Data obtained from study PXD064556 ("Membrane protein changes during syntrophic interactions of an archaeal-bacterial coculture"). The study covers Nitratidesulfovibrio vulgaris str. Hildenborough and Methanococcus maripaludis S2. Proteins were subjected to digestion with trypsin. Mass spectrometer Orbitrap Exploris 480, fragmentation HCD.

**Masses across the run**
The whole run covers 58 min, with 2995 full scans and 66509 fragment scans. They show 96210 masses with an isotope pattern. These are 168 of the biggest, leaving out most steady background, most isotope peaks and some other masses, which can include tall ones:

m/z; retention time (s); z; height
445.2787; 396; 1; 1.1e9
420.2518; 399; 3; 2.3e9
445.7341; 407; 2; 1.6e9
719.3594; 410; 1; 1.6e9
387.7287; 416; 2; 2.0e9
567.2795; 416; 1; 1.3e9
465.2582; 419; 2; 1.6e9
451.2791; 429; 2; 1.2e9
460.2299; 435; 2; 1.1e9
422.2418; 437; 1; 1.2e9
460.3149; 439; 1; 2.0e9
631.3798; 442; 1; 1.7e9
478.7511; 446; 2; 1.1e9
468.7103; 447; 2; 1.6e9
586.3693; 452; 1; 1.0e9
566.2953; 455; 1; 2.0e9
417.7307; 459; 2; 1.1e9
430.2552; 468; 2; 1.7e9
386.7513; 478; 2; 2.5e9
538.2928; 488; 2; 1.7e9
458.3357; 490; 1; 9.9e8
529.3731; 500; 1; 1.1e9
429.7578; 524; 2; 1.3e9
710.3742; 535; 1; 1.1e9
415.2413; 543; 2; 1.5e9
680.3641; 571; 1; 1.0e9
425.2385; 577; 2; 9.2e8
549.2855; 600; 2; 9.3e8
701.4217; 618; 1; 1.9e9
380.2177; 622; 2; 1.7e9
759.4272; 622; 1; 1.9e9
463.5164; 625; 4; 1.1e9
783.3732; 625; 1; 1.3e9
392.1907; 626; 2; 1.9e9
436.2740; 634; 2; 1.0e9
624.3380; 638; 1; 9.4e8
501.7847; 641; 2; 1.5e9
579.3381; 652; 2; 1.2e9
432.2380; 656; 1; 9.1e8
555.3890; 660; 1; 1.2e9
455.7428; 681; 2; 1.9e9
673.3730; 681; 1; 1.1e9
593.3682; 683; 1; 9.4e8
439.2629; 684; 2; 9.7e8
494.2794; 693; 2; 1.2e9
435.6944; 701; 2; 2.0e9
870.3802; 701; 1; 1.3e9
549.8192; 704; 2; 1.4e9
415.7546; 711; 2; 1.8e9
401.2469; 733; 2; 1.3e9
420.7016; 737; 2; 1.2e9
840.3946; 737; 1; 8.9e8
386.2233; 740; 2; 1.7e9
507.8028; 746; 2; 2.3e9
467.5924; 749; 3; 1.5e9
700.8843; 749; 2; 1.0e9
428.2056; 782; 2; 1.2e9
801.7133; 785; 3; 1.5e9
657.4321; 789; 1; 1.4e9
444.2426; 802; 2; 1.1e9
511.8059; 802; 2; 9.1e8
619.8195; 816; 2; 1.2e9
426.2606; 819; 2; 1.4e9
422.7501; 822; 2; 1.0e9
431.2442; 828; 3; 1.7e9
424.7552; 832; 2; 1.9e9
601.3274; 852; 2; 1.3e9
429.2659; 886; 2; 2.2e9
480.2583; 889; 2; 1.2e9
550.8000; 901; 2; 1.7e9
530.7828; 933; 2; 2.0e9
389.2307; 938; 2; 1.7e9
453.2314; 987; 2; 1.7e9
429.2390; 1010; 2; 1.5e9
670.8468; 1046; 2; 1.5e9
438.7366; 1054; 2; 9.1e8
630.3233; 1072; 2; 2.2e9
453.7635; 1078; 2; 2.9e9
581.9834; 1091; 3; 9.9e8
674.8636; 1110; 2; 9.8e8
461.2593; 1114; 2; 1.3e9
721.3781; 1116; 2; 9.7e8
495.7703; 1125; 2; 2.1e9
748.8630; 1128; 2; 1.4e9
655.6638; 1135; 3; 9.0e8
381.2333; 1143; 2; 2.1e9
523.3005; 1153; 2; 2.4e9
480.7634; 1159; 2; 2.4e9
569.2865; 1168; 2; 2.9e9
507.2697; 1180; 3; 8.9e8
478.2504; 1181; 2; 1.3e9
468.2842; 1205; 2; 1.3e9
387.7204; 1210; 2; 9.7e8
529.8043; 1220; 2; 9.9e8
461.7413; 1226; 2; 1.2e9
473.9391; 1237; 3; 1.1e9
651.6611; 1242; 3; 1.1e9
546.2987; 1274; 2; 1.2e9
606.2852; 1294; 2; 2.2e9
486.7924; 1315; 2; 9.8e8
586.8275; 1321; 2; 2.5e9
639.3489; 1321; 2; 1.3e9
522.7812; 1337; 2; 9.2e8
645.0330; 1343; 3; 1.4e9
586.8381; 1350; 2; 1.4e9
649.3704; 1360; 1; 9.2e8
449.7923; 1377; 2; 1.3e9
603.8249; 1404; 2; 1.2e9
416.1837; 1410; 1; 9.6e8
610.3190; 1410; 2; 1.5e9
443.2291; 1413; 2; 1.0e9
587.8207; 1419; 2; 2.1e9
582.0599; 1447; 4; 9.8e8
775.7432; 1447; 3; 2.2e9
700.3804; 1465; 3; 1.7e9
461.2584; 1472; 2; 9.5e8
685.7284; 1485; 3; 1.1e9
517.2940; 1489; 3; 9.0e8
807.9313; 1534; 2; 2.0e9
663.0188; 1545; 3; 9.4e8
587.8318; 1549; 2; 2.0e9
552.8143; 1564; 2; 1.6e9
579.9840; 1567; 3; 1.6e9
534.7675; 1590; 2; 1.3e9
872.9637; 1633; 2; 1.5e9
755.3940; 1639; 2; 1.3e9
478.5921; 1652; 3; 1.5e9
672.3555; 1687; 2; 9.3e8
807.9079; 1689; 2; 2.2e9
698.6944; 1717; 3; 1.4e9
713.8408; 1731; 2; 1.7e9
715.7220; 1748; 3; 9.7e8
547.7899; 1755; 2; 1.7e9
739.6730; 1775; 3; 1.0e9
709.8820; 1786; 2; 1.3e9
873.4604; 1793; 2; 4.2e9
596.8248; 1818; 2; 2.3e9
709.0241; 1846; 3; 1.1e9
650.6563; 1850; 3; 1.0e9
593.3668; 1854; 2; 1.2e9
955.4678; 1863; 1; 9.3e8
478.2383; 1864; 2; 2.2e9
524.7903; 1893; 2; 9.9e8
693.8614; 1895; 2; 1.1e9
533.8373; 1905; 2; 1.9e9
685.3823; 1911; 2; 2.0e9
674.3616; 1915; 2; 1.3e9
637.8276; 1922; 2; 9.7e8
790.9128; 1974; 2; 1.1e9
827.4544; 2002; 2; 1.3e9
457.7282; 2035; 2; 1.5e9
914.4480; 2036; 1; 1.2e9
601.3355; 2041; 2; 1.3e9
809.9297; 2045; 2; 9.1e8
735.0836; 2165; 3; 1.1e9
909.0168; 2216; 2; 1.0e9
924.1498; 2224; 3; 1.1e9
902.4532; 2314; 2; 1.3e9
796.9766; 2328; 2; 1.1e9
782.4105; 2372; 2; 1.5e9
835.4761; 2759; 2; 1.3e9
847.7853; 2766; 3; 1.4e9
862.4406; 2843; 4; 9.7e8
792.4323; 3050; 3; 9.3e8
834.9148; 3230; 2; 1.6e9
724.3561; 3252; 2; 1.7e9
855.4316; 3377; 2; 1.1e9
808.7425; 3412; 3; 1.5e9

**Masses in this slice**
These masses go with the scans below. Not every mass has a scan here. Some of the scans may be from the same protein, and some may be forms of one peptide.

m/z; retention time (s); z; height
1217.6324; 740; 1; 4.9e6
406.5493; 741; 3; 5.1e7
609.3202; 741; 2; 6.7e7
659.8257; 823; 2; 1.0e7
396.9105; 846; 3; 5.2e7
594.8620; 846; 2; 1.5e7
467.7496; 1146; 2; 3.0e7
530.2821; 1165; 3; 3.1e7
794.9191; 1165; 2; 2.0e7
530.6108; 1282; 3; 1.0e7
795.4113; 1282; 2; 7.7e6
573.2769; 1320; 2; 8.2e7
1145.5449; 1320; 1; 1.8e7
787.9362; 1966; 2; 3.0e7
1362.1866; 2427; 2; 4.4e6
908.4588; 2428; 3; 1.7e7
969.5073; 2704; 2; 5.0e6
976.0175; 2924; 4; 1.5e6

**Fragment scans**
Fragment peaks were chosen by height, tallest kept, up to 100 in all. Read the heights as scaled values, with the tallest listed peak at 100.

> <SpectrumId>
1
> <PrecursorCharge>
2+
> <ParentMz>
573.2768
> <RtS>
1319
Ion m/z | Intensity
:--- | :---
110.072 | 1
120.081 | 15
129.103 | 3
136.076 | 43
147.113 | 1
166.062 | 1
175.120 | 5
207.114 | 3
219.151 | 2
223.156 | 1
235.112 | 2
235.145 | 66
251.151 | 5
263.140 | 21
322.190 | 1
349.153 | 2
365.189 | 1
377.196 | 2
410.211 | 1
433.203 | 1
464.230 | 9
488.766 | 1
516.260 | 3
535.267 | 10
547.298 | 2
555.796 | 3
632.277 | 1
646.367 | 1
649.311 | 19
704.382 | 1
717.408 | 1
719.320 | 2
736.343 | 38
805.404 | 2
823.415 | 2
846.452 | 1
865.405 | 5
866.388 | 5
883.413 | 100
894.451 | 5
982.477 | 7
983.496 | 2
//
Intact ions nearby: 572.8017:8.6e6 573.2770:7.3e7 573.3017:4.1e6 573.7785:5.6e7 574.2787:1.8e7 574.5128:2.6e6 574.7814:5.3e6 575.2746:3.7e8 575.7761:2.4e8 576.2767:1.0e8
Peptide: YVFSNASAMR, almost certain
Protein: Aspartate-semialdehyde dehydrogenase (asd, Q6LXG0, Methanococcus maripaludis)
Fragment annotation: 175.120 (y1); 377.196 (y3); 464.230 (y4); 535.267 (y5); 649.311 (y6); 736.343 (y7); 883.413 (y8); 982.477 (y9); 263.140 (b2); 410.211 (b3); 719.320 (y7-NH3); 865.405 (y8-H2O); 866.388 (y8-NH3); 433.203 (y8-H2O²⁺); 235.145 (a2); 349.153 (int. FSN); 120.081 (imm(F)); 136.076 (imm(Y))

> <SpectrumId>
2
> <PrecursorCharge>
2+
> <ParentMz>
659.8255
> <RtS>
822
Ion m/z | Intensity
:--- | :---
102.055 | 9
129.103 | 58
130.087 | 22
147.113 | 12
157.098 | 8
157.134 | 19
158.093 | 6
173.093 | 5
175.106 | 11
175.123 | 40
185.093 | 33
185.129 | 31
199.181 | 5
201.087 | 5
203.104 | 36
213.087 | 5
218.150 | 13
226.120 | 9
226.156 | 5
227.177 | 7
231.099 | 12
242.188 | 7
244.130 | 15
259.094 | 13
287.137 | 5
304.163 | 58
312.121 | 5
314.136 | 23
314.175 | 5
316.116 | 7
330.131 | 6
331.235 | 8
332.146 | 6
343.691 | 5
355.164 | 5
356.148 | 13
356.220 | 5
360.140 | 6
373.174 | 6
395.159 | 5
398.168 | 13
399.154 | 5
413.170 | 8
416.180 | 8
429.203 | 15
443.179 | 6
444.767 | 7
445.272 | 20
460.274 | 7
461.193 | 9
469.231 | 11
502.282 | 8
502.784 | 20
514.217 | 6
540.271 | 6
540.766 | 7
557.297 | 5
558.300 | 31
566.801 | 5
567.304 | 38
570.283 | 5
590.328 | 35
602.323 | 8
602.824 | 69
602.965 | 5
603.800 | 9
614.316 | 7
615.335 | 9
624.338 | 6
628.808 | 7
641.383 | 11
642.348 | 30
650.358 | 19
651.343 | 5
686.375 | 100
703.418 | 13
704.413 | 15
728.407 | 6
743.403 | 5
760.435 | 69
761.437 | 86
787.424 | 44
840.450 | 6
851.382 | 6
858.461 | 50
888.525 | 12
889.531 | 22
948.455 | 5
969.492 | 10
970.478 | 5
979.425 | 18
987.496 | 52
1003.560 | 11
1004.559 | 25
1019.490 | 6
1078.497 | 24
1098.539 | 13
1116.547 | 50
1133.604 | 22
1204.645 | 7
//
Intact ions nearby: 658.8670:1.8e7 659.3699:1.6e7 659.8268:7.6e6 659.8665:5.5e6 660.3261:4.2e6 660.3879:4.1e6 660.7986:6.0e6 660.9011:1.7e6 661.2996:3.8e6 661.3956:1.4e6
Peptide: TTEEATPEEIAK, almost certain
Protein: Aspartate-semialdehyde dehydrogenase (asd, Q6LXG0, Methanococcus maripaludis)
Fragment annotation: 147.113 (y1); 218.150 (y2); 331.235 (y3); 460.274 (y4); 686.375 (y6); 343.691 (y6²⁺); 787.424 (y7); 858.461 (y8); 987.496 (y9); 1116.547 (y10); 203.104 (b2); 332.146 (b3); 461.193 (b4); 129.103 (y1-H2O); 130.087 (y1-NH3); 840.450 (y8-H2O); 969.492 (y9-H2O); 970.478 (y9-NH3); 1098.539 (y10-H2O); 185.093 (b2-H2O); 314.136 (b3-H2O); 443.179 (b4-H2O); 514.217 (b5-H2O); 175.106 (a2); 312.121 (int. EEA-H2O); 330.131 (int. EEA); 356.148 (int. PEE); 360.140 (int. TEE); 469.231 (int. PEEI); 540.271 (int. PEEIA); 102.055 (imm(E))
Likely interfering peptide: IAEDKGISSQLR (2+), giving 185.129 (b2); 314.175 (b3); 557.297 (b5); 590.328 (y5); 614.316 (b6); 760.435 (y7); 888.525 (y8); 1003.560 (y9)

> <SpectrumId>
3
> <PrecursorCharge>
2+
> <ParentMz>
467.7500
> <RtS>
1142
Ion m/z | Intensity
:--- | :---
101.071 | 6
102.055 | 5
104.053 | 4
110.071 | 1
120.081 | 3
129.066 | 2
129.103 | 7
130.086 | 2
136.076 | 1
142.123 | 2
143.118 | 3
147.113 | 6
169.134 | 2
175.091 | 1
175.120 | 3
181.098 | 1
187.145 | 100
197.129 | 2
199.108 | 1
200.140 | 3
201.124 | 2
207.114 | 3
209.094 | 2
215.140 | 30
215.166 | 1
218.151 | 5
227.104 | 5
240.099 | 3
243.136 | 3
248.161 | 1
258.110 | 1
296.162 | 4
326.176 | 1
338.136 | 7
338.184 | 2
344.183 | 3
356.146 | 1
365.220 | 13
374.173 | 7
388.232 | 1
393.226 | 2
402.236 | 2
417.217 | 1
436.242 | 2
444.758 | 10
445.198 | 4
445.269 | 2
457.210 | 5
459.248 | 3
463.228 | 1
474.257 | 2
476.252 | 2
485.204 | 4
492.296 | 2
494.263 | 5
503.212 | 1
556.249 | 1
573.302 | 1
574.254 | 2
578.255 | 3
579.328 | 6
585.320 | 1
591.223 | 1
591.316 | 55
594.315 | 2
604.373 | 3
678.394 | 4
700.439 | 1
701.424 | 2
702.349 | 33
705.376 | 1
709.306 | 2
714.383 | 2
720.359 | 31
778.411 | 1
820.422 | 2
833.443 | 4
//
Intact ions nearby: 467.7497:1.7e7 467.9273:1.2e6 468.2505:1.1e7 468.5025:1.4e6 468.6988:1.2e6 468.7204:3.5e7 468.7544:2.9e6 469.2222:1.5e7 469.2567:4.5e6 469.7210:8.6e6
Peptide: TLEPEFAK, almost certain
Protein: Aspartate-semialdehyde dehydrogenase (asd, Q6LXG0, Methanococcus maripaludis)
Fragment annotation: 147.113 (y1); 218.151 (y2); 365.220 (y3); 494.263 (y4); 591.316 (y5); 296.162 (y5²⁺); 720.359 (y6); 833.443 (y7); 215.140 (b2); 344.183 (b3); 129.103 (y1-H2O); 130.086 (y1-NH3); 200.140 (y2-H2O); 201.124 (y2-NH3); 476.252 (y4-H2O); 573.302 (y5-H2O); 702.349 (y6-H2O); 197.129 (b2-H2O); 326.176 (b3-H2O); 187.145 (a2); 199.108 (int. EP-CO); 209.094 (int. EP-H2O); 227.104 (int. EP); 243.136 (int. LE); 338.136 (int. EPE-H2O); 356.146 (int. EPE); 374.173 (int. PEF); 503.212 (int. EPEF); 102.055 (imm(E)); 120.081 (imm(F))

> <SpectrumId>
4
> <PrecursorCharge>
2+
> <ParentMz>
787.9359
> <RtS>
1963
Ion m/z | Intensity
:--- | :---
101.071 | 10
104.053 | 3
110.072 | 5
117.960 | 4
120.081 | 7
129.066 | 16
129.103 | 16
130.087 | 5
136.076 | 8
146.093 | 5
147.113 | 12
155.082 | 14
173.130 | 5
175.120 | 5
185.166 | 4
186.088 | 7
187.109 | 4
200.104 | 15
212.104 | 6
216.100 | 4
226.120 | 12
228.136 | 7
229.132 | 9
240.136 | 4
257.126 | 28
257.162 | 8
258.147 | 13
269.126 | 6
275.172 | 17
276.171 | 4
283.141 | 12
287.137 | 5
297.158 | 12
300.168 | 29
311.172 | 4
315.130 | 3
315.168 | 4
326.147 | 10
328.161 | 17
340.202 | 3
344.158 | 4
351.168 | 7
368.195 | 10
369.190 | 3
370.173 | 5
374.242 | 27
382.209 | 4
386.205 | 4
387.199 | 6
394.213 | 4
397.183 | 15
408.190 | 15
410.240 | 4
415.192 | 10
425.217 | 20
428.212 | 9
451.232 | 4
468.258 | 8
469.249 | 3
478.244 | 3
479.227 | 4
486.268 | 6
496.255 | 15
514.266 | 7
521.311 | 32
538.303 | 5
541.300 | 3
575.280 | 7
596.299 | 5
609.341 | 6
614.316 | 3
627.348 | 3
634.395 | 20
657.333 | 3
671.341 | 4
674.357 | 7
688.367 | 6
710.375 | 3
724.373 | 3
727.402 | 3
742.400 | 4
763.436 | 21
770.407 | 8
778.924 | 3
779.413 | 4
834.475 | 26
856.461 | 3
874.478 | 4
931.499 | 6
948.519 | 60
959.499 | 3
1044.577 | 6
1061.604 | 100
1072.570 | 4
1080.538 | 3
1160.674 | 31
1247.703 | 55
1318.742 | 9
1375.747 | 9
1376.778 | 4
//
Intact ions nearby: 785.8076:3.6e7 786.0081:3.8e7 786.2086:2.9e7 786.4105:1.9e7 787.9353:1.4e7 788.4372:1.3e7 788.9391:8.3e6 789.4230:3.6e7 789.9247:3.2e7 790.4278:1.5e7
Peptide: GAAGASVLNAELFVQK, almost certain
Protein: Aspartate-semialdehyde dehydrogenase (asd, Q6LXG0, Methanococcus maripaludis)
Fragment annotation: 147.113 (y1); 275.172 (y2); 374.242 (y3); 521.311 (y4); 634.395 (y5); 763.436 (y6); 834.475 (y7); 948.519 (y8); 1061.604 (y9); 1160.674 (y10); 1247.703 (y11); 1318.742 (y12); 129.066 (b2); 200.104 (b3); 257.126 (b4); 328.161 (b5); 415.192 (b6); 514.266 (b7); 627.348 (b8); 129.103 (y1-H2O); 130.087 (y1-NH3); 257.162 (y2-H2O); 258.147 (y2-NH3); 931.499 (y8-NH3); 1044.577 (y9-NH3); 397.183 (b6-H2O); 496.255 (b7-H2O); 609.341 (b8-H2O); 101.071 (a2); 229.132 (a4); 300.168 (a5); 387.199 (a6); 486.268 (a7); 778.924 (parent-H2O²⁺); 186.088 (int. NA); 187.109 (int. SV); 216.100 (int. GAS); 228.136 (int. LN); 287.137 (int. AGAS); 315.130 (int. NAE); 315.168 (int. GASV); 120.081 (imm(F))

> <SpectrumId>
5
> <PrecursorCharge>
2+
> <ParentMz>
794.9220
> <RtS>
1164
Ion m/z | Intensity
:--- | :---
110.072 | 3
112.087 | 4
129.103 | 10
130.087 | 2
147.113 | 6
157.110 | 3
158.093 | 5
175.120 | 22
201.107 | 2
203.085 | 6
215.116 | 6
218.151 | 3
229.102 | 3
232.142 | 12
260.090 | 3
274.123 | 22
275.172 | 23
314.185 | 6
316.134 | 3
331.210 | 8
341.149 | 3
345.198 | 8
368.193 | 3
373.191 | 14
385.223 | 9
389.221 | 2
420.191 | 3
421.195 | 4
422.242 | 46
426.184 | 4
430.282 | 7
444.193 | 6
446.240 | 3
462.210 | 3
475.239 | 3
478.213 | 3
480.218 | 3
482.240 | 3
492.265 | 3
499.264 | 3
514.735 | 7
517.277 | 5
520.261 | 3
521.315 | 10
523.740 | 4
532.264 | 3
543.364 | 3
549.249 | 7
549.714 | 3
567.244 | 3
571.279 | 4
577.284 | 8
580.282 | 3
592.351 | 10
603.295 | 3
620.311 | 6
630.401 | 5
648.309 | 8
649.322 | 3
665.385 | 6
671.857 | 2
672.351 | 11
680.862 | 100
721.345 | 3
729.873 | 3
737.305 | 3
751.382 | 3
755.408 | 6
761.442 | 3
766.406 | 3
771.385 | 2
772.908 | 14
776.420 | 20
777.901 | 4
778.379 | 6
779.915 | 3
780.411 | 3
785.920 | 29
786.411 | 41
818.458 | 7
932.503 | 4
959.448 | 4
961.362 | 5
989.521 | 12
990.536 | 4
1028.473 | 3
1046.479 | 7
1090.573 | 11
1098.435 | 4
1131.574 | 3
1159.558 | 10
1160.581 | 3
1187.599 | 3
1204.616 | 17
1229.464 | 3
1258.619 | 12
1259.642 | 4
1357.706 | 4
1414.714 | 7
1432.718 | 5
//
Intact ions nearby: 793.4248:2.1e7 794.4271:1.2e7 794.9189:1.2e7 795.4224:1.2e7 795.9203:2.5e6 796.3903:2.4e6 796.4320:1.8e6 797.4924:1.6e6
Peptide: LDRNTGNGMSIVVGR, almost certain
Protein: Aspartate-semialdehyde dehydrogenase (asd, Q6LXG0, Methanococcus maripaludis)
Fragment annotation: 175.120 (y1); 232.142 (y2); 331.210 (y3); 430.282 (y4); 543.364 (y5); 630.401 (y6); 761.442 (y7); 818.458 (y8); 932.503 (y9); 989.521 (y10); 1090.573 (y11); 1204.616 (y12); 680.862 (y13²⁺); 385.223 (b3); 499.264 (b4); 771.385 (b7); 959.448 (b9); 480.218 (b9²⁺); 1046.479 (b10); 523.740 (b10²⁺); 1159.558 (b11); 580.282 (b11²⁺); 1258.619 (b12); 1357.706 (b13); 1414.714 (b14); 157.110 (y1-H2O); 158.093 (y1-NH3); 215.116 (y2-NH3); 314.185 (y3-NH3); 1187.599 (y12-NH3); 671.857 (y13-H2O²⁺); 672.351 (y13-NH3²⁺); 729.873 (y14-NH3²⁺); 368.193 (b3-NH3); 482.240 (b4-NH3); 1028.473 (b10-H2O); 514.735 (b10-H2O²⁺); 571.279 (b11-H2O²⁺); 785.920 (parent-H2O²⁺); 786.411 (parent-NH3²⁺); 112.087 (imm(R-NH3))

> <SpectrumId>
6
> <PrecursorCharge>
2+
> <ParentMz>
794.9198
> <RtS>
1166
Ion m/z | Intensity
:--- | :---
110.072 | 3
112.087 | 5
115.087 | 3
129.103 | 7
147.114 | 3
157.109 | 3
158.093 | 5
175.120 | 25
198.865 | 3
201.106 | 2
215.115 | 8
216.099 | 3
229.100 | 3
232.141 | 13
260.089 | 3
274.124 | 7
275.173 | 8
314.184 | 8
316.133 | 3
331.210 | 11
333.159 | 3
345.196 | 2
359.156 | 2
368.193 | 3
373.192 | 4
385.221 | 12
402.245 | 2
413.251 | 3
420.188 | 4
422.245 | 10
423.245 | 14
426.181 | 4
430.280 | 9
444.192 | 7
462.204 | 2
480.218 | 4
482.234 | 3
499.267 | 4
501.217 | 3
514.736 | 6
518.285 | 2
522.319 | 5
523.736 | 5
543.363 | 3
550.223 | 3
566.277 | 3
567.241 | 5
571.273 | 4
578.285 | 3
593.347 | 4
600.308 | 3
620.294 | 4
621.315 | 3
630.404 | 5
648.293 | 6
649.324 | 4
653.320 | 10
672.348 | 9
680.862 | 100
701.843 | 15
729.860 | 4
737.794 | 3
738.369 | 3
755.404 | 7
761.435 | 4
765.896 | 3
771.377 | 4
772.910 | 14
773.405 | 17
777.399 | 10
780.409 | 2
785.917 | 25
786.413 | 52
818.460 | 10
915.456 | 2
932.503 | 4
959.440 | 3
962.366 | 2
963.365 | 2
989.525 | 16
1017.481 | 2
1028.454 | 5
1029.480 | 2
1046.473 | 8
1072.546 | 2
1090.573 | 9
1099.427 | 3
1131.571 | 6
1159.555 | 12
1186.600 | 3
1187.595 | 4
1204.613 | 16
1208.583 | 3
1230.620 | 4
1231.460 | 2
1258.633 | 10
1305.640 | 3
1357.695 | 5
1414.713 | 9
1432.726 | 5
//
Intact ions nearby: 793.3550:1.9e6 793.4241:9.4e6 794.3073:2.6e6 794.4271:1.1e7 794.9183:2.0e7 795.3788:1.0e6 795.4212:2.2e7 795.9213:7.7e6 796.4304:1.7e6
The same precursor as scan 5 and at about the same time. Recurring here: that scan's y5, y7, y8, y9, y10, y11, y12 and y13²⁺.
Peptide: LDRNTGNGMSIVVGR, almost certain
Protein: Aspartate-semialdehyde dehydrogenase (asd, Q6LXG0, Methanococcus maripaludis)
Fragment annotation: 175.120 (y1); 232.141 (y2); 331.210 (y3); 430.280 (y4); 543.363 (y5); 761.435 (y7); 818.460 (y8); 932.503 (y9); 989.525 (y10); 1090.573 (y11); 1204.613 (y12); 680.862 (y13²⁺); 738.369 (y14²⁺); 385.221 (b3); 499.267 (b4); 600.308 (b5); 771.377 (b7); 959.440 (b9); 1046.473 (b10); 523.736 (b10²⁺); 1159.555 (b11); 1258.633 (b12); 1357.695 (b13); 1414.713 (b14); 157.109 (y1-H2O); 158.093 (y1-NH3); 215.115 (y2-NH3); 314.184 (y3-NH3); 413.251 (y4-NH3); 1186.600 (y12-H2O); 1187.595 (y12-NH3); 672.348 (y13-NH3²⁺); 729.860 (y14-NH3²⁺); 368.193 (b3-NH3); 482.234 (b4-NH3); 1028.454 (b10-H2O); 514.736 (b10-H2O²⁺); 571.273 (b11-H2O²⁺); 785.917 (parent-H2O²⁺); 216.099 (int. NT); 112.087 (imm(R-NH3))

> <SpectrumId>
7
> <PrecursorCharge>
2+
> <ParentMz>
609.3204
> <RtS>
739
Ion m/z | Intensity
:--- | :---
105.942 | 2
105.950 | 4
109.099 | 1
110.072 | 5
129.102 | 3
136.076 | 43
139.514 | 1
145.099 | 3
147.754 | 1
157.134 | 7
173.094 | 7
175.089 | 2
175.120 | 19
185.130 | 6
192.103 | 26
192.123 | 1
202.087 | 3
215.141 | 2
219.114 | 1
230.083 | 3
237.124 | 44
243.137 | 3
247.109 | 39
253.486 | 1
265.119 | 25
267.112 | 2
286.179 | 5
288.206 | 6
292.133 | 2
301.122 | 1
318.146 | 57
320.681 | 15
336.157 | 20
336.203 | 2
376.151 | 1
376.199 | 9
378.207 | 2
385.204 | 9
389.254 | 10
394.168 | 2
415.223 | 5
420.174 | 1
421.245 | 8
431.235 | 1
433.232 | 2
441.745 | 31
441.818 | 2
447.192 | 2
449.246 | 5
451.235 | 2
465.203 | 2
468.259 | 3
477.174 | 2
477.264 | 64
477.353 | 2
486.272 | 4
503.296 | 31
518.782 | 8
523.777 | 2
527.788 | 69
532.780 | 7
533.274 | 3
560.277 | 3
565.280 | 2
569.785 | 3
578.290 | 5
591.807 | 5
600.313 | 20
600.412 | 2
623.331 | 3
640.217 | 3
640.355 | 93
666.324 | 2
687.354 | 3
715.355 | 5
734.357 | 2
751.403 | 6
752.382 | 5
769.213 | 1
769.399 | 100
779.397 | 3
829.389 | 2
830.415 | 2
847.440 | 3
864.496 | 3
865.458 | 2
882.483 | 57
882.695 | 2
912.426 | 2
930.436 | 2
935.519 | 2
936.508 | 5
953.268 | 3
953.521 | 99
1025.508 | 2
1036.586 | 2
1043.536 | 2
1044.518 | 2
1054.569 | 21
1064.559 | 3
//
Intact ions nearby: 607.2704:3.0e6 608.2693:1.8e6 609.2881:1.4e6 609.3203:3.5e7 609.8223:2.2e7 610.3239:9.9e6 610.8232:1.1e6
Peptide: YTALEHNTIR, almost certain
Protein: Aspartate-semialdehyde dehydrogenase (asd, Q6LXG0, Methanococcus maripaludis)
Fragment annotation: 175.120 (y1); 288.206 (y2); 389.254 (y3); 503.296 (y4); 640.355 (y5); 320.681 (y5²⁺); 769.399 (y6); 385.204 (y6²⁺); 882.483 (y7); 441.745 (y7²⁺); 953.521 (y8); 477.264 (y8²⁺); 1054.569 (y9); 527.788 (y9²⁺); 265.119 (b2); 336.157 (b3); 449.246 (b4); 578.290 (b5); 829.389 (b7); 930.436 (b8); 486.272 (y4-NH3); 623.331 (y5-NH3); 376.199 (y6-H2O²⁺); 865.458 (y7-NH3); 433.232 (y7-NH3²⁺); 935.519 (y8-H2O); 468.259 (y8-H2O²⁺); 518.782 (y9-H2O²⁺); 247.109 (b2-H2O); 318.146 (b3-H2O); 431.235 (b4-H2O); 560.277 (b5-H2O); 912.426 (b8-H2O); 1025.508 (b9-H2O); 237.124 (a2); 421.245 (a4); 600.313 (parent-H2O²⁺); 145.099 (int. TA-CO); 157.134 (int. AL-CO); 173.094 (int. TA); 185.130 (int. AL); 215.141 (int. TI); 243.137 (int. LE); 267.112 (int. EH); 286.179 (int. TAL); 415.223 (int. TALE); 451.235 (int. ALEH); 110.072 (imm(H)); 136.076 (imm(Y))

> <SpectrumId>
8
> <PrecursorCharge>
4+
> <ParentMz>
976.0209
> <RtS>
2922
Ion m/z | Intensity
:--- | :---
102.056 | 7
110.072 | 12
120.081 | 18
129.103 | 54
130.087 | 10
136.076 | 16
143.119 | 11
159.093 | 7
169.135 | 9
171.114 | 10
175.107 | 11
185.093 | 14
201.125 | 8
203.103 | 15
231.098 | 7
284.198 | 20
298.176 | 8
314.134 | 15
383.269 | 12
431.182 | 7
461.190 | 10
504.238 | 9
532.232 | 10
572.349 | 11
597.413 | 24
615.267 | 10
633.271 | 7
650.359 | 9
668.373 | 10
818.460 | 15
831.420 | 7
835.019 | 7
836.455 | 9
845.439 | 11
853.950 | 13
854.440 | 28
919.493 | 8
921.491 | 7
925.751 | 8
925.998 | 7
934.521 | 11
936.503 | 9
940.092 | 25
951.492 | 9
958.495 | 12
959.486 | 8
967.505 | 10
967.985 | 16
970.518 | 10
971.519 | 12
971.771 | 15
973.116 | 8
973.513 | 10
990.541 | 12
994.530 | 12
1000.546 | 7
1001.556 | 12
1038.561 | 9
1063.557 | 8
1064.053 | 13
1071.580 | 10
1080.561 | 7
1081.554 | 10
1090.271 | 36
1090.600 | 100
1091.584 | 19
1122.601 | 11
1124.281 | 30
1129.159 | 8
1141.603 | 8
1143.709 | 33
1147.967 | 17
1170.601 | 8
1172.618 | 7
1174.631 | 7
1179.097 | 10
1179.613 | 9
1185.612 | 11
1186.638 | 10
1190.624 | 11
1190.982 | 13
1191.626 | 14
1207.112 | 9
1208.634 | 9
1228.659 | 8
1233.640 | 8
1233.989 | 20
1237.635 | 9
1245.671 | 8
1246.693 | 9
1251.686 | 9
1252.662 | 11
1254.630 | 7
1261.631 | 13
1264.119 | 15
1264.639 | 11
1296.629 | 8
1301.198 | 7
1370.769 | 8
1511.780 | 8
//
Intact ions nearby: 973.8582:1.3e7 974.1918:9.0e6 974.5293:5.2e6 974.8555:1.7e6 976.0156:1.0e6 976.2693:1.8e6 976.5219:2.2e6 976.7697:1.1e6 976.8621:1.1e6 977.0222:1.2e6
Peptide: TTEEATPEEIAKVMDDFDPLKGLNLPSYAKPIVLR, highly likely
Protein: Aspartate-semialdehyde dehydrogenase (asd, Q6LXG0, Methanococcus maripaludis)
Fragment annotation: 597.413 (y5); 1143.709 (y10); 572.349 (y10²⁺); 835.019 (y15²⁺); 940.092 (y17²⁺); 1251.686 (y22²⁺); 1301.198 (y23²⁺); 1090.271 (y29³⁺); 1190.624 (y32³⁺); 1233.640 (y33³⁺); 203.103 (b2); 461.190 (b4); 532.232 (b5); 633.271 (b6); 185.093 (b2-H2O); 314.134 (b3-H2O); 615.267 (b6-H2O); 175.107 (a2); 971.519 (parent-H2O⁴⁺); 971.771 (parent-NH3⁴⁺); 298.176 (int. LPS); 431.182 (int. TEEA); 102.056 (imm(E)); 120.081 (imm(F)); 136.076 (imm(Y)); 1090.600 (y29³⁺+i)

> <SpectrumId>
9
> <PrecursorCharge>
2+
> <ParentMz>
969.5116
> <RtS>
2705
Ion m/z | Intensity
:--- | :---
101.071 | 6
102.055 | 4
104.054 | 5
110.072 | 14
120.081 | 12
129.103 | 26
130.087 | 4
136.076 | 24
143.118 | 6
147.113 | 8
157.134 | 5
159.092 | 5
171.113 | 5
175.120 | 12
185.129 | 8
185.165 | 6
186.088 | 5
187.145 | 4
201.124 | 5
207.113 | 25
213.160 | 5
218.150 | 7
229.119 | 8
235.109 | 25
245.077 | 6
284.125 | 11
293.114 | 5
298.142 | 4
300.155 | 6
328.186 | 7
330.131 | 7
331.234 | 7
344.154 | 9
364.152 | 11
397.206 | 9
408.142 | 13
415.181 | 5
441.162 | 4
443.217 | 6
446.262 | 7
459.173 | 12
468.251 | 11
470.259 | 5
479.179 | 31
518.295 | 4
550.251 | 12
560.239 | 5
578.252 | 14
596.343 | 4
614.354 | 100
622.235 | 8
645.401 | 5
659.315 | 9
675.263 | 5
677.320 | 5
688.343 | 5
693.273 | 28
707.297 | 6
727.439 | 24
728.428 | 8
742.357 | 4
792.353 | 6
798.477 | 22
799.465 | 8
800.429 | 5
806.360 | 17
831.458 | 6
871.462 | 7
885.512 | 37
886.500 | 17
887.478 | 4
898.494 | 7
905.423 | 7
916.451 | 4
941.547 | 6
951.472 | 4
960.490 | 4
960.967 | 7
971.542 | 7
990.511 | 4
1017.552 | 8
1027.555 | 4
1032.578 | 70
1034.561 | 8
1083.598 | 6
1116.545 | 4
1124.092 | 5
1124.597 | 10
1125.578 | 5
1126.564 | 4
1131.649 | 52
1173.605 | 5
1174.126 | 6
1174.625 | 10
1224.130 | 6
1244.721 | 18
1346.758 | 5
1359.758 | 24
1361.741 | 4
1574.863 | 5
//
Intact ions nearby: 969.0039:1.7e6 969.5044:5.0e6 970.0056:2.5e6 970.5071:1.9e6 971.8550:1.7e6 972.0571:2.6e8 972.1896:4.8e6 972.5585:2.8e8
Peptide: AYEDVDIVFSALPADLAK with an M+1 precursor, highly likely
Protein: Aspartate-semialdehyde dehydrogenase (asd, Q6LXG0, Methanococcus maripaludis)
Fragment annotation: 147.113 (y1); 218.150 (y2); 331.234 (y3); 446.262 (y4); 614.354 (y6); 727.439 (y7); 798.477 (y8); 885.512 (y9); 1032.578 (y10); 1131.649 (y11); 1244.721 (y12); 1359.758 (y13); 235.109 (b2); 364.152 (b3); 479.179 (b4); 578.252 (b5); 693.273 (b6); 806.360 (b7); 905.423 (b8); 129.103 (y1-H2O); 130.087 (y1-NH3); 201.124 (y2-NH3); 596.343 (y6-H2O); 560.239 (b5-H2O); 675.263 (b6-H2O); 207.113 (a2); 550.251 (a5); 960.490 (parent-NH3²⁺); 157.134 (int. AL-CO); 185.129 (int. AL); 185.165 (int. IV-CO); 213.160 (int. IV); 229.119 (int. DI); 245.077 (int. ED); 284.125 (int. PAD); 293.114 (int. YE); 300.155 (int. ADL); 328.186 (int. VDI); 330.131 (int. DVD); 408.142 (int. YED); 443.217 (int. DVDI); 459.173 (int. EDVD); 468.251 (int. PADLA); 102.055 (imm(E)); 120.081 (imm(F)); 136.076 (imm(Y))

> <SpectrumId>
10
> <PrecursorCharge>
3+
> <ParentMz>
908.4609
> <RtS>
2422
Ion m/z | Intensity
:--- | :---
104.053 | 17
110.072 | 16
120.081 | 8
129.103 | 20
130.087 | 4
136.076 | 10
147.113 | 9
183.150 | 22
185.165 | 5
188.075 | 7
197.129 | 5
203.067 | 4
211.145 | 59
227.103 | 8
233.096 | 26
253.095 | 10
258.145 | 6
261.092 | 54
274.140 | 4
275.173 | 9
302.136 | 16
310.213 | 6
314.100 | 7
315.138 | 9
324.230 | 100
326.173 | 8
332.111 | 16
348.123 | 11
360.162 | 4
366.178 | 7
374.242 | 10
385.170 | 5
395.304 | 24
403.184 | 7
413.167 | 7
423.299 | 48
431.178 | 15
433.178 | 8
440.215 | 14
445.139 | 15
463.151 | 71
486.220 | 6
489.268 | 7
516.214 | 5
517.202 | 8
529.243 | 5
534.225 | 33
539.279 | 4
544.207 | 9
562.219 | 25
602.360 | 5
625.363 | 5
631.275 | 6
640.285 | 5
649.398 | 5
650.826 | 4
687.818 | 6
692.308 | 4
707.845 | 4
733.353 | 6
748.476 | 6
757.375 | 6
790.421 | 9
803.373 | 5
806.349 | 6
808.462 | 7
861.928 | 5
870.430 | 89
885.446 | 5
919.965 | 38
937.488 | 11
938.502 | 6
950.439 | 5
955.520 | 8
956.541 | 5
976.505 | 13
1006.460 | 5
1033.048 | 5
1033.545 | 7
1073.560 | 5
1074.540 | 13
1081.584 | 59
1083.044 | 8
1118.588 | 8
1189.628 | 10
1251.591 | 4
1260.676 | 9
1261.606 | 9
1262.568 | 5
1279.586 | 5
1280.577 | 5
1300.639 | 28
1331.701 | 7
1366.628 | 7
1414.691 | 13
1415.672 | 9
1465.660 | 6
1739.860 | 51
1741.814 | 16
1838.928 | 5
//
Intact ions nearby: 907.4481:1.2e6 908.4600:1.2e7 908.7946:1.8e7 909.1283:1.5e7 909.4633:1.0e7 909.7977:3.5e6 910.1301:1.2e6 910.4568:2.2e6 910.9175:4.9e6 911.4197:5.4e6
Peptide: MESDVPLIVPEVNPEHFGMLDVQK, almost certain
Protein: Aspartate-semialdehyde dehydrogenase (asd, Q6LXG0, Methanococcus maripaludis)
Fragment annotation: 147.113 (y1); 275.173 (y2); 374.242 (y3); 489.268 (y4); 602.360 (y5); 790.421 (y7); 937.488 (y8); 1074.540 (y9); 1300.639 (y11); 650.826 (y11²⁺); 1414.691 (y12); 707.845 (y12²⁺); 757.375 (y13²⁺); 1739.860 (y15); 870.430 (y15²⁺); 1838.928 (y16); 919.965 (y16²⁺); 976.505 (y17²⁺); 1033.048 (y18²⁺); 1081.584 (y19²⁺); 261.092 (b2); 348.123 (b3); 463.151 (b4); 562.219 (b5); 885.446 (b8); 129.103 (y1-H2O); 130.087 (y1-NH3); 258.145 (y2-NH3); 861.928 (y15-NH3²⁺); 445.139 (b4-H2O); 544.207 (b5-H2O); 233.096 (a2); 534.225 (a5); 183.150 (int. PL-CO); 197.129 (int. VP); 203.067 (int. SD); 211.145 (int. PL); 227.103 (int. PE); 302.136 (int. SDV); 310.213 (int. VPL); 314.100 (int. ESD-H2O); 324.230 (int. PLI); 326.173 (int. VPE); 332.111 (int. ESD); 360.162 (int. MLD); 423.299 (int. VPLI); 431.178 (int. ESDV); 440.215 (int. PEVN); 649.398 (int. PLIVPE); 104.053 (imm(M)); 110.072 (imm(H)); 120.081 (imm(F)); 1033.545 (y18²⁺+i)
Likely interfering peptide: HDIYYNTVDGTLAAAYFYKDLAAK (3+), giving 253.095 (b2); 366.178 (b3); 529.243 (b4); 692.308 (b5); 806.349 (b6); 808.462 (y7); 1118.588 (y9); 1189.628 (y10); 1260.676 (y11); 1331.701 (y12)

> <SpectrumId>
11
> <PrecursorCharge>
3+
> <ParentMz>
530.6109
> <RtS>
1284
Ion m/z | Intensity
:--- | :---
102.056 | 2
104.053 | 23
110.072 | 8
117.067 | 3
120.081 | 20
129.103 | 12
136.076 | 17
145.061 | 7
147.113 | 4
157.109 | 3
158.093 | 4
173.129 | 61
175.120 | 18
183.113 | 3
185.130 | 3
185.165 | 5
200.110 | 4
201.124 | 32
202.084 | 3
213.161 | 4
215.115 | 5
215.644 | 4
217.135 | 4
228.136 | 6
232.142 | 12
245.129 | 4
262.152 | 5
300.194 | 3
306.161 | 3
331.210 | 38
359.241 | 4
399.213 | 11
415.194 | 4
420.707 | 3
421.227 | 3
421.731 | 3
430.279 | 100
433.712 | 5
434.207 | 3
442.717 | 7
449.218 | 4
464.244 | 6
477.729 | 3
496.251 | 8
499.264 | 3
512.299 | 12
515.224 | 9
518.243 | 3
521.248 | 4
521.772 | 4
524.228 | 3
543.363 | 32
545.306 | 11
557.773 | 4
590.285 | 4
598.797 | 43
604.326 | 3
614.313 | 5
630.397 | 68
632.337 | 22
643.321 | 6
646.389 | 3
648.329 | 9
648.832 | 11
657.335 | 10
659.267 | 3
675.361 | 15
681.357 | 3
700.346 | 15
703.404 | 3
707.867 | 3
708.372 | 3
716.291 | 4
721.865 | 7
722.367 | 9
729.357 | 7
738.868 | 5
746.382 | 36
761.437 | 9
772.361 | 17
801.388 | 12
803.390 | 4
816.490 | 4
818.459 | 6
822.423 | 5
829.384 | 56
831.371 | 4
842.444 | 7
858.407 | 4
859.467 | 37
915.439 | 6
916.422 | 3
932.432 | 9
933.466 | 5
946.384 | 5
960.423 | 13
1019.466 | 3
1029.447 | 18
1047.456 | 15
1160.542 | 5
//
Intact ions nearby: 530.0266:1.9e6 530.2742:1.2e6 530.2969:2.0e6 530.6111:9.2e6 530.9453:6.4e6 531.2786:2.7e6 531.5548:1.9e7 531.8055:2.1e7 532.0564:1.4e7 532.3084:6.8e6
Relative to scan 5, this peptide measures about 0.98 Da heavier. Recurring here: that scan's y1, y2, y3, y4, y5, y6, y7 and y8. Shifted by that mass, divided by the ion's charge: that scan's b7 to 772.361, b9 to 960.423, b10 to 1047.456, b10²⁺ to 524.228, b11 to 1160.542.
Peptide: LDRNTGN[+0.9840]GMSIVVGR, almost certain
Protein: Aspartate-semialdehyde dehydrogenase (asd, Q6LXG0, Methanococcus maripaludis)
Fragment annotation: 175.120 (y1); 232.142 (y2); 331.210 (y3); 430.279 (y4); 215.644 (y4²⁺); 543.363 (y5); 630.397 (y6); 761.437 (y7); 818.459 (y8); 681.357 (y13²⁺); 738.868 (y14²⁺); 499.264 (b4); 657.335 (b6); 772.361 (b7); 829.384 (b8); 415.194 (b8²⁺); 960.423 (b9); 1047.456 (b10); 524.228 (b10²⁺); 1160.542 (b11); 157.109 (y1-H2O); 158.093 (y1-NH3); 215.115 (y2-NH3); 1029.447 (b10-H2O); 515.224 (b10-H2O²⁺); 201.124 (a2); 801.388 (a8); 932.432 (a9); 1019.466 (a10); 185.165 (int. IV-CO); 213.161 (int. IV); 300.194 (int. SIV); 104.053 (imm(M))

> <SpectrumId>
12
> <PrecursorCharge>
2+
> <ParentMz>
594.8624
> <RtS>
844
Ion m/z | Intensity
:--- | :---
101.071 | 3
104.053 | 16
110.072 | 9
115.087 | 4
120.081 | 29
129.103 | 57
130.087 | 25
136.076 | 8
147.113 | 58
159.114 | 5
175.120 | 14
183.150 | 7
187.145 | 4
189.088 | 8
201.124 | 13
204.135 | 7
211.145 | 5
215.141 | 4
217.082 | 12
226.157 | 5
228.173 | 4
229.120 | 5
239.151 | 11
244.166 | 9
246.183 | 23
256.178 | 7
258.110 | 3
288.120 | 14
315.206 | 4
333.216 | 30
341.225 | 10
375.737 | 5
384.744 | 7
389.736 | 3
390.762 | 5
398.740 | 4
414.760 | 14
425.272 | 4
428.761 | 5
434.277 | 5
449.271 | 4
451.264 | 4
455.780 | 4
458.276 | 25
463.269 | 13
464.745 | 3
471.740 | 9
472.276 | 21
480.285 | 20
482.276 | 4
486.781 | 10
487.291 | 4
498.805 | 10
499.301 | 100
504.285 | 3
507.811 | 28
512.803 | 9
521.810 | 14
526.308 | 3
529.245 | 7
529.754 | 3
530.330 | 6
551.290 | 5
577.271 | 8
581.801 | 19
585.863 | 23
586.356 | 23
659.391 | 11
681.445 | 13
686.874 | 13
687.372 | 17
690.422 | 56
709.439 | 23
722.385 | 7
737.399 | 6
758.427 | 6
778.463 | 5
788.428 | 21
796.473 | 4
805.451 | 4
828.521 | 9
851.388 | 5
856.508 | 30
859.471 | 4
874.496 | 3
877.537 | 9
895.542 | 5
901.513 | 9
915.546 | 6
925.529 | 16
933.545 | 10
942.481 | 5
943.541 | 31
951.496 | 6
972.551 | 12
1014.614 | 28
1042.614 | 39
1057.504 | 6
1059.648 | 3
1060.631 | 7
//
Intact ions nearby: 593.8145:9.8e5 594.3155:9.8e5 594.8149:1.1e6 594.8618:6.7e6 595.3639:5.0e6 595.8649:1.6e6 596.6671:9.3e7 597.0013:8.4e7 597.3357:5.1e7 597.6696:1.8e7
Peptide: VRKDPIFSVK, almost certain
Protein: Aspartate-semialdehyde dehydrogenase (asd, Q6LXG0, Methanococcus maripaludis)
Fragment annotation: 147.113 (y1); 246.183 (y2); 333.216 (y3); 480.285 (y4); 690.422 (y6); 805.451 (y7); 933.545 (y8); 256.178 (b2); 499.301 (b4); 709.439 (b6); 856.508 (b7); 428.761 (b7²⁺); 943.541 (b8); 472.276 (b8²⁺); 1042.614 (b9); 521.810 (b9²⁺); 129.103 (y1-H2O); 130.087 (y1-NH3); 228.173 (y2-H2O); 315.206 (y3-H2O); 788.428 (y7-NH3); 458.276 (y8-H2O²⁺); 239.151 (b2-NH3); 482.276 (b4-NH3); 925.529 (b8-H2O); 463.269 (b8-H2O²⁺); 512.803 (b9-H2O²⁺); 681.445 (a6); 915.546 (a8); 1014.614 (a9); 585.863 (parent-H2O²⁺); 183.150 (int. PI-CO); 211.145 (int. PI); 120.081 (imm(F))
Likely interfering peptide: SEALEELNKR (2+), giving 175.120 (y1); 217.082 (b2); 288.120 (b3); 659.391 (y5); 901.513 (y7); 972.551 (y8)

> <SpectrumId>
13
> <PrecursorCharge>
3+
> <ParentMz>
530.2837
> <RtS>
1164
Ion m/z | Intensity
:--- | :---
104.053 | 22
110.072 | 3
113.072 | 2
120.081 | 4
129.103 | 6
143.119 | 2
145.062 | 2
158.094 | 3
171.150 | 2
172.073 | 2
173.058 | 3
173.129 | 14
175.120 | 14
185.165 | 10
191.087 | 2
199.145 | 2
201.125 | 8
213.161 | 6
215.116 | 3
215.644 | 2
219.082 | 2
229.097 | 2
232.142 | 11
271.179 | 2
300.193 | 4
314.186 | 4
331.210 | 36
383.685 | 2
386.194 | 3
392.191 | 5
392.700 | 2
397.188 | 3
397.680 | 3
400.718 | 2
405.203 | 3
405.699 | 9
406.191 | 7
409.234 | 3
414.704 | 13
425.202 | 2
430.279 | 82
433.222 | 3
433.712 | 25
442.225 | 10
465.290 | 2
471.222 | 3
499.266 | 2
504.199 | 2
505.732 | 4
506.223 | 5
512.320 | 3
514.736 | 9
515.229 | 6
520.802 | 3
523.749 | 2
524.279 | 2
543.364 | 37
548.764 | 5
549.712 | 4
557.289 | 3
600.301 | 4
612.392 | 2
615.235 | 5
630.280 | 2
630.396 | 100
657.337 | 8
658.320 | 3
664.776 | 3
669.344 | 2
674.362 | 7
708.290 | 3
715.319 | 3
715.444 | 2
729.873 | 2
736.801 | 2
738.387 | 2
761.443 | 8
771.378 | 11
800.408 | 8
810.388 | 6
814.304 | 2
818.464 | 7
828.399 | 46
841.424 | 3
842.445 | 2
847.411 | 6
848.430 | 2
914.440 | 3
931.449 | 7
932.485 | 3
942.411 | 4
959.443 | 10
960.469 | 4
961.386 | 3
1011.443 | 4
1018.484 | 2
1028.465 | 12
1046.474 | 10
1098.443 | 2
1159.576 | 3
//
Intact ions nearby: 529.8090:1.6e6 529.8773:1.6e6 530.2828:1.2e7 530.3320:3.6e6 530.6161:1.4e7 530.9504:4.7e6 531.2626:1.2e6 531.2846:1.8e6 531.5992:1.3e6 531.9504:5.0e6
Same neutral mass as scan 5, at another charge and at about the same time. Shared peaks include scan 5's y1, y2, y3, y4, y5, y6, y7 and y8.
Peptide: LDRNTGNGMSIVVGR, almost certain
Protein: Aspartate-semialdehyde dehydrogenase (asd, Q6LXG0, Methanococcus maripaludis)
Fragment annotation: 175.120 (y1); 232.142 (y2); 331.210 (y3); 430.279 (y4); 215.644 (y4²⁺); 543.364 (y5); 630.396 (y6); 761.443 (y7); 818.464 (y8); 499.266 (b4); 657.337 (b6); 771.378 (b7); 386.194 (b7²⁺); 828.399 (b8); 414.704 (b8²⁺); 959.443 (b9); 1046.474 (b10); 158.094 (y1-NH3); 215.116 (y2-NH3); 314.186 (y3-NH3); 612.392 (y6-H2O); 810.388 (b8-H2O); 405.699 (b8-H2O²⁺); 406.191 (b8-NH3²⁺); 942.411 (b9-NH3); 471.222 (b9-H2O²⁺); 1028.465 (b10-H2O); 514.736 (b10-H2O²⁺); 515.229 (b10-NH3²⁺); 201.125 (a2); 800.408 (a8); 931.449 (a9); 1018.484 (a10); 524.279 (parent-H2O³⁺); 171.150 (int. VV-CO); 172.073 (int. GN); 185.165 (int. IV-CO); 191.087 (int. MS-CO); 199.145 (int. VV); 213.161 (int. IV); 219.082 (int. MS); 300.193 (int. SIV); 104.053 (imm(M))

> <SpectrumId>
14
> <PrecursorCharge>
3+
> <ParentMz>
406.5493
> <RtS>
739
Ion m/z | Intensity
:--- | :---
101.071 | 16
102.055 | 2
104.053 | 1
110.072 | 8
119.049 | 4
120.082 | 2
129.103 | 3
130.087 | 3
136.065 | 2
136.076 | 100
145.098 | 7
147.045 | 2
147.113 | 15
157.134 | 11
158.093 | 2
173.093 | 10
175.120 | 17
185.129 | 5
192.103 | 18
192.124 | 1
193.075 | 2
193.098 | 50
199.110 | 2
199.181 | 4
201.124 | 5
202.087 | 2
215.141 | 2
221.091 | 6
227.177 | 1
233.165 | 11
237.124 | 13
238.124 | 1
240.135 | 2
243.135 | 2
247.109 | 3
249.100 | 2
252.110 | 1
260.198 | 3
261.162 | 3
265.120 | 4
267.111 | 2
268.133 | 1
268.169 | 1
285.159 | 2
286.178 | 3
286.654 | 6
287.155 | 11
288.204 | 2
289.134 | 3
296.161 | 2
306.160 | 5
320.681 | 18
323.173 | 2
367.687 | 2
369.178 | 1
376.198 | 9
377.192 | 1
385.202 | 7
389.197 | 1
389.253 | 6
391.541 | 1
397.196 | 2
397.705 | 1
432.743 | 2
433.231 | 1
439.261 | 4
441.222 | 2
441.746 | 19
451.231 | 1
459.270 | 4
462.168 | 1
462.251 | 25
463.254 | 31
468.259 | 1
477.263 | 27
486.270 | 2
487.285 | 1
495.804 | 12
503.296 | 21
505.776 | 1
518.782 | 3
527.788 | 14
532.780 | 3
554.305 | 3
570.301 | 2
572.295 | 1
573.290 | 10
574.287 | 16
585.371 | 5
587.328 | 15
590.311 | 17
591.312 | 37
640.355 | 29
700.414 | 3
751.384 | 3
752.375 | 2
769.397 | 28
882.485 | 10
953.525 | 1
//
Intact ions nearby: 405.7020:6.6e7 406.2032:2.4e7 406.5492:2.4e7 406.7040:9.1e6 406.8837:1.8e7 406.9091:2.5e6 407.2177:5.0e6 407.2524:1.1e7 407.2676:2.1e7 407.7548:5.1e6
Same neutral mass as scan 7, in a different charge state and at about the same time. The peaks in common include scan 7's y5²⁺, y6, y6²⁺, y7, y7²⁺, y8, y8²⁺ and y9²⁺.
Peptide: YTALEHNTIR, almost certain
Protein: Aspartate-semialdehyde dehydrogenase (asd, Q6LXG0, Methanococcus maripaludis)
Fragment annotation: 175.120 (y1); 288.204 (y2); 389.253 (y3); 503.296 (y4); 640.355 (y5); 320.681 (y5²⁺); 769.397 (y6); 385.202 (y6²⁺); 882.485 (y7); 441.746 (y7²⁺); 953.525 (y8); 477.263 (y8²⁺); 527.788 (y9²⁺); 265.120 (b2); 158.093 (y1-NH3); 486.270 (y4-NH3); 751.384 (y6-H2O); 752.375 (y6-NH3); 376.198 (y6-H2O²⁺); 432.743 (y7-H2O²⁺); 433.231 (y7-NH3²⁺); 468.259 (y8-H2O²⁺); 518.782 (y9-H2O²⁺); 247.109 (b2-H2O); 237.124 (a2); 145.098 (int. TA-CO); 157.134 (int. AL-CO); 173.093 (int. TA); 185.129 (int. AL); 215.141 (int. TI); 243.135 (int. LE); 249.100 (int. EH-H2O); 252.110 (int. HN); 267.111 (int. EH); 268.169 (int. TAL-H2O); 286.178 (int. TAL); 451.231 (int. ALEH); 102.055 (imm(E)); 110.072 (imm(H)); 136.076 (imm(Y))

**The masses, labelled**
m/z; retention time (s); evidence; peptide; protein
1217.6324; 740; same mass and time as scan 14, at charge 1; YTALEHNTIR; asd
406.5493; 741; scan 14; YTALEHNTIR; asd
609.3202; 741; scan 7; YTALEHNTIR; asd
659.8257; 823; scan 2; TTEEATPEEIAK; asd
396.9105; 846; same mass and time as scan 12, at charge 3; VRKDPIFSVK; asd
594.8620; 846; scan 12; VRKDPIFSVK; asd
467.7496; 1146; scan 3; TLEPEFAK; asd
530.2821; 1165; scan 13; LDRNTGNGMSIVVGR; asd
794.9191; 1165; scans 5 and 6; LDRNTGNGMSIVVGR; asd
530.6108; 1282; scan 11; LDRNTGN[+0.9840]GMSIVVGR; asd
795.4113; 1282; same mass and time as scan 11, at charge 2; LDRNTGN[+0.9840]GMSIVVGR; asd
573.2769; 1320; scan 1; YVFSNASAMR; asd
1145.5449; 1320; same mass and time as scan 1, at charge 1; YVFSNASAMR; asd
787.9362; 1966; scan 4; GAAGASVLNAELFVQK; asd
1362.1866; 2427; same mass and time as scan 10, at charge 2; MESDVPLIVPEVNPEHFGMLDVQK; asd
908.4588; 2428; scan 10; MESDVPLIVPEVNPEHFGMLDVQK; asd
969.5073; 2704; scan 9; AYEDVDIVFSALPADLAK with an M+1 precursor; asd
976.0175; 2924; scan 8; TTEEATPEEIAKVMDDFDPLKGLNLPSYAKPIVLR; asd

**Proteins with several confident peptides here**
- Scans 1, 2, 3, 4, 5, 6, 7, 8, 9, 10, 11, 12, 13 and 14: 10 peptides of Aspartate-semialdehyde dehydrogenase (asd, Q6LXG0, Methanococcus maripaludis). These scans cover residues 74-99, 103-136, 252-286 and 296-346 of its 348 residues.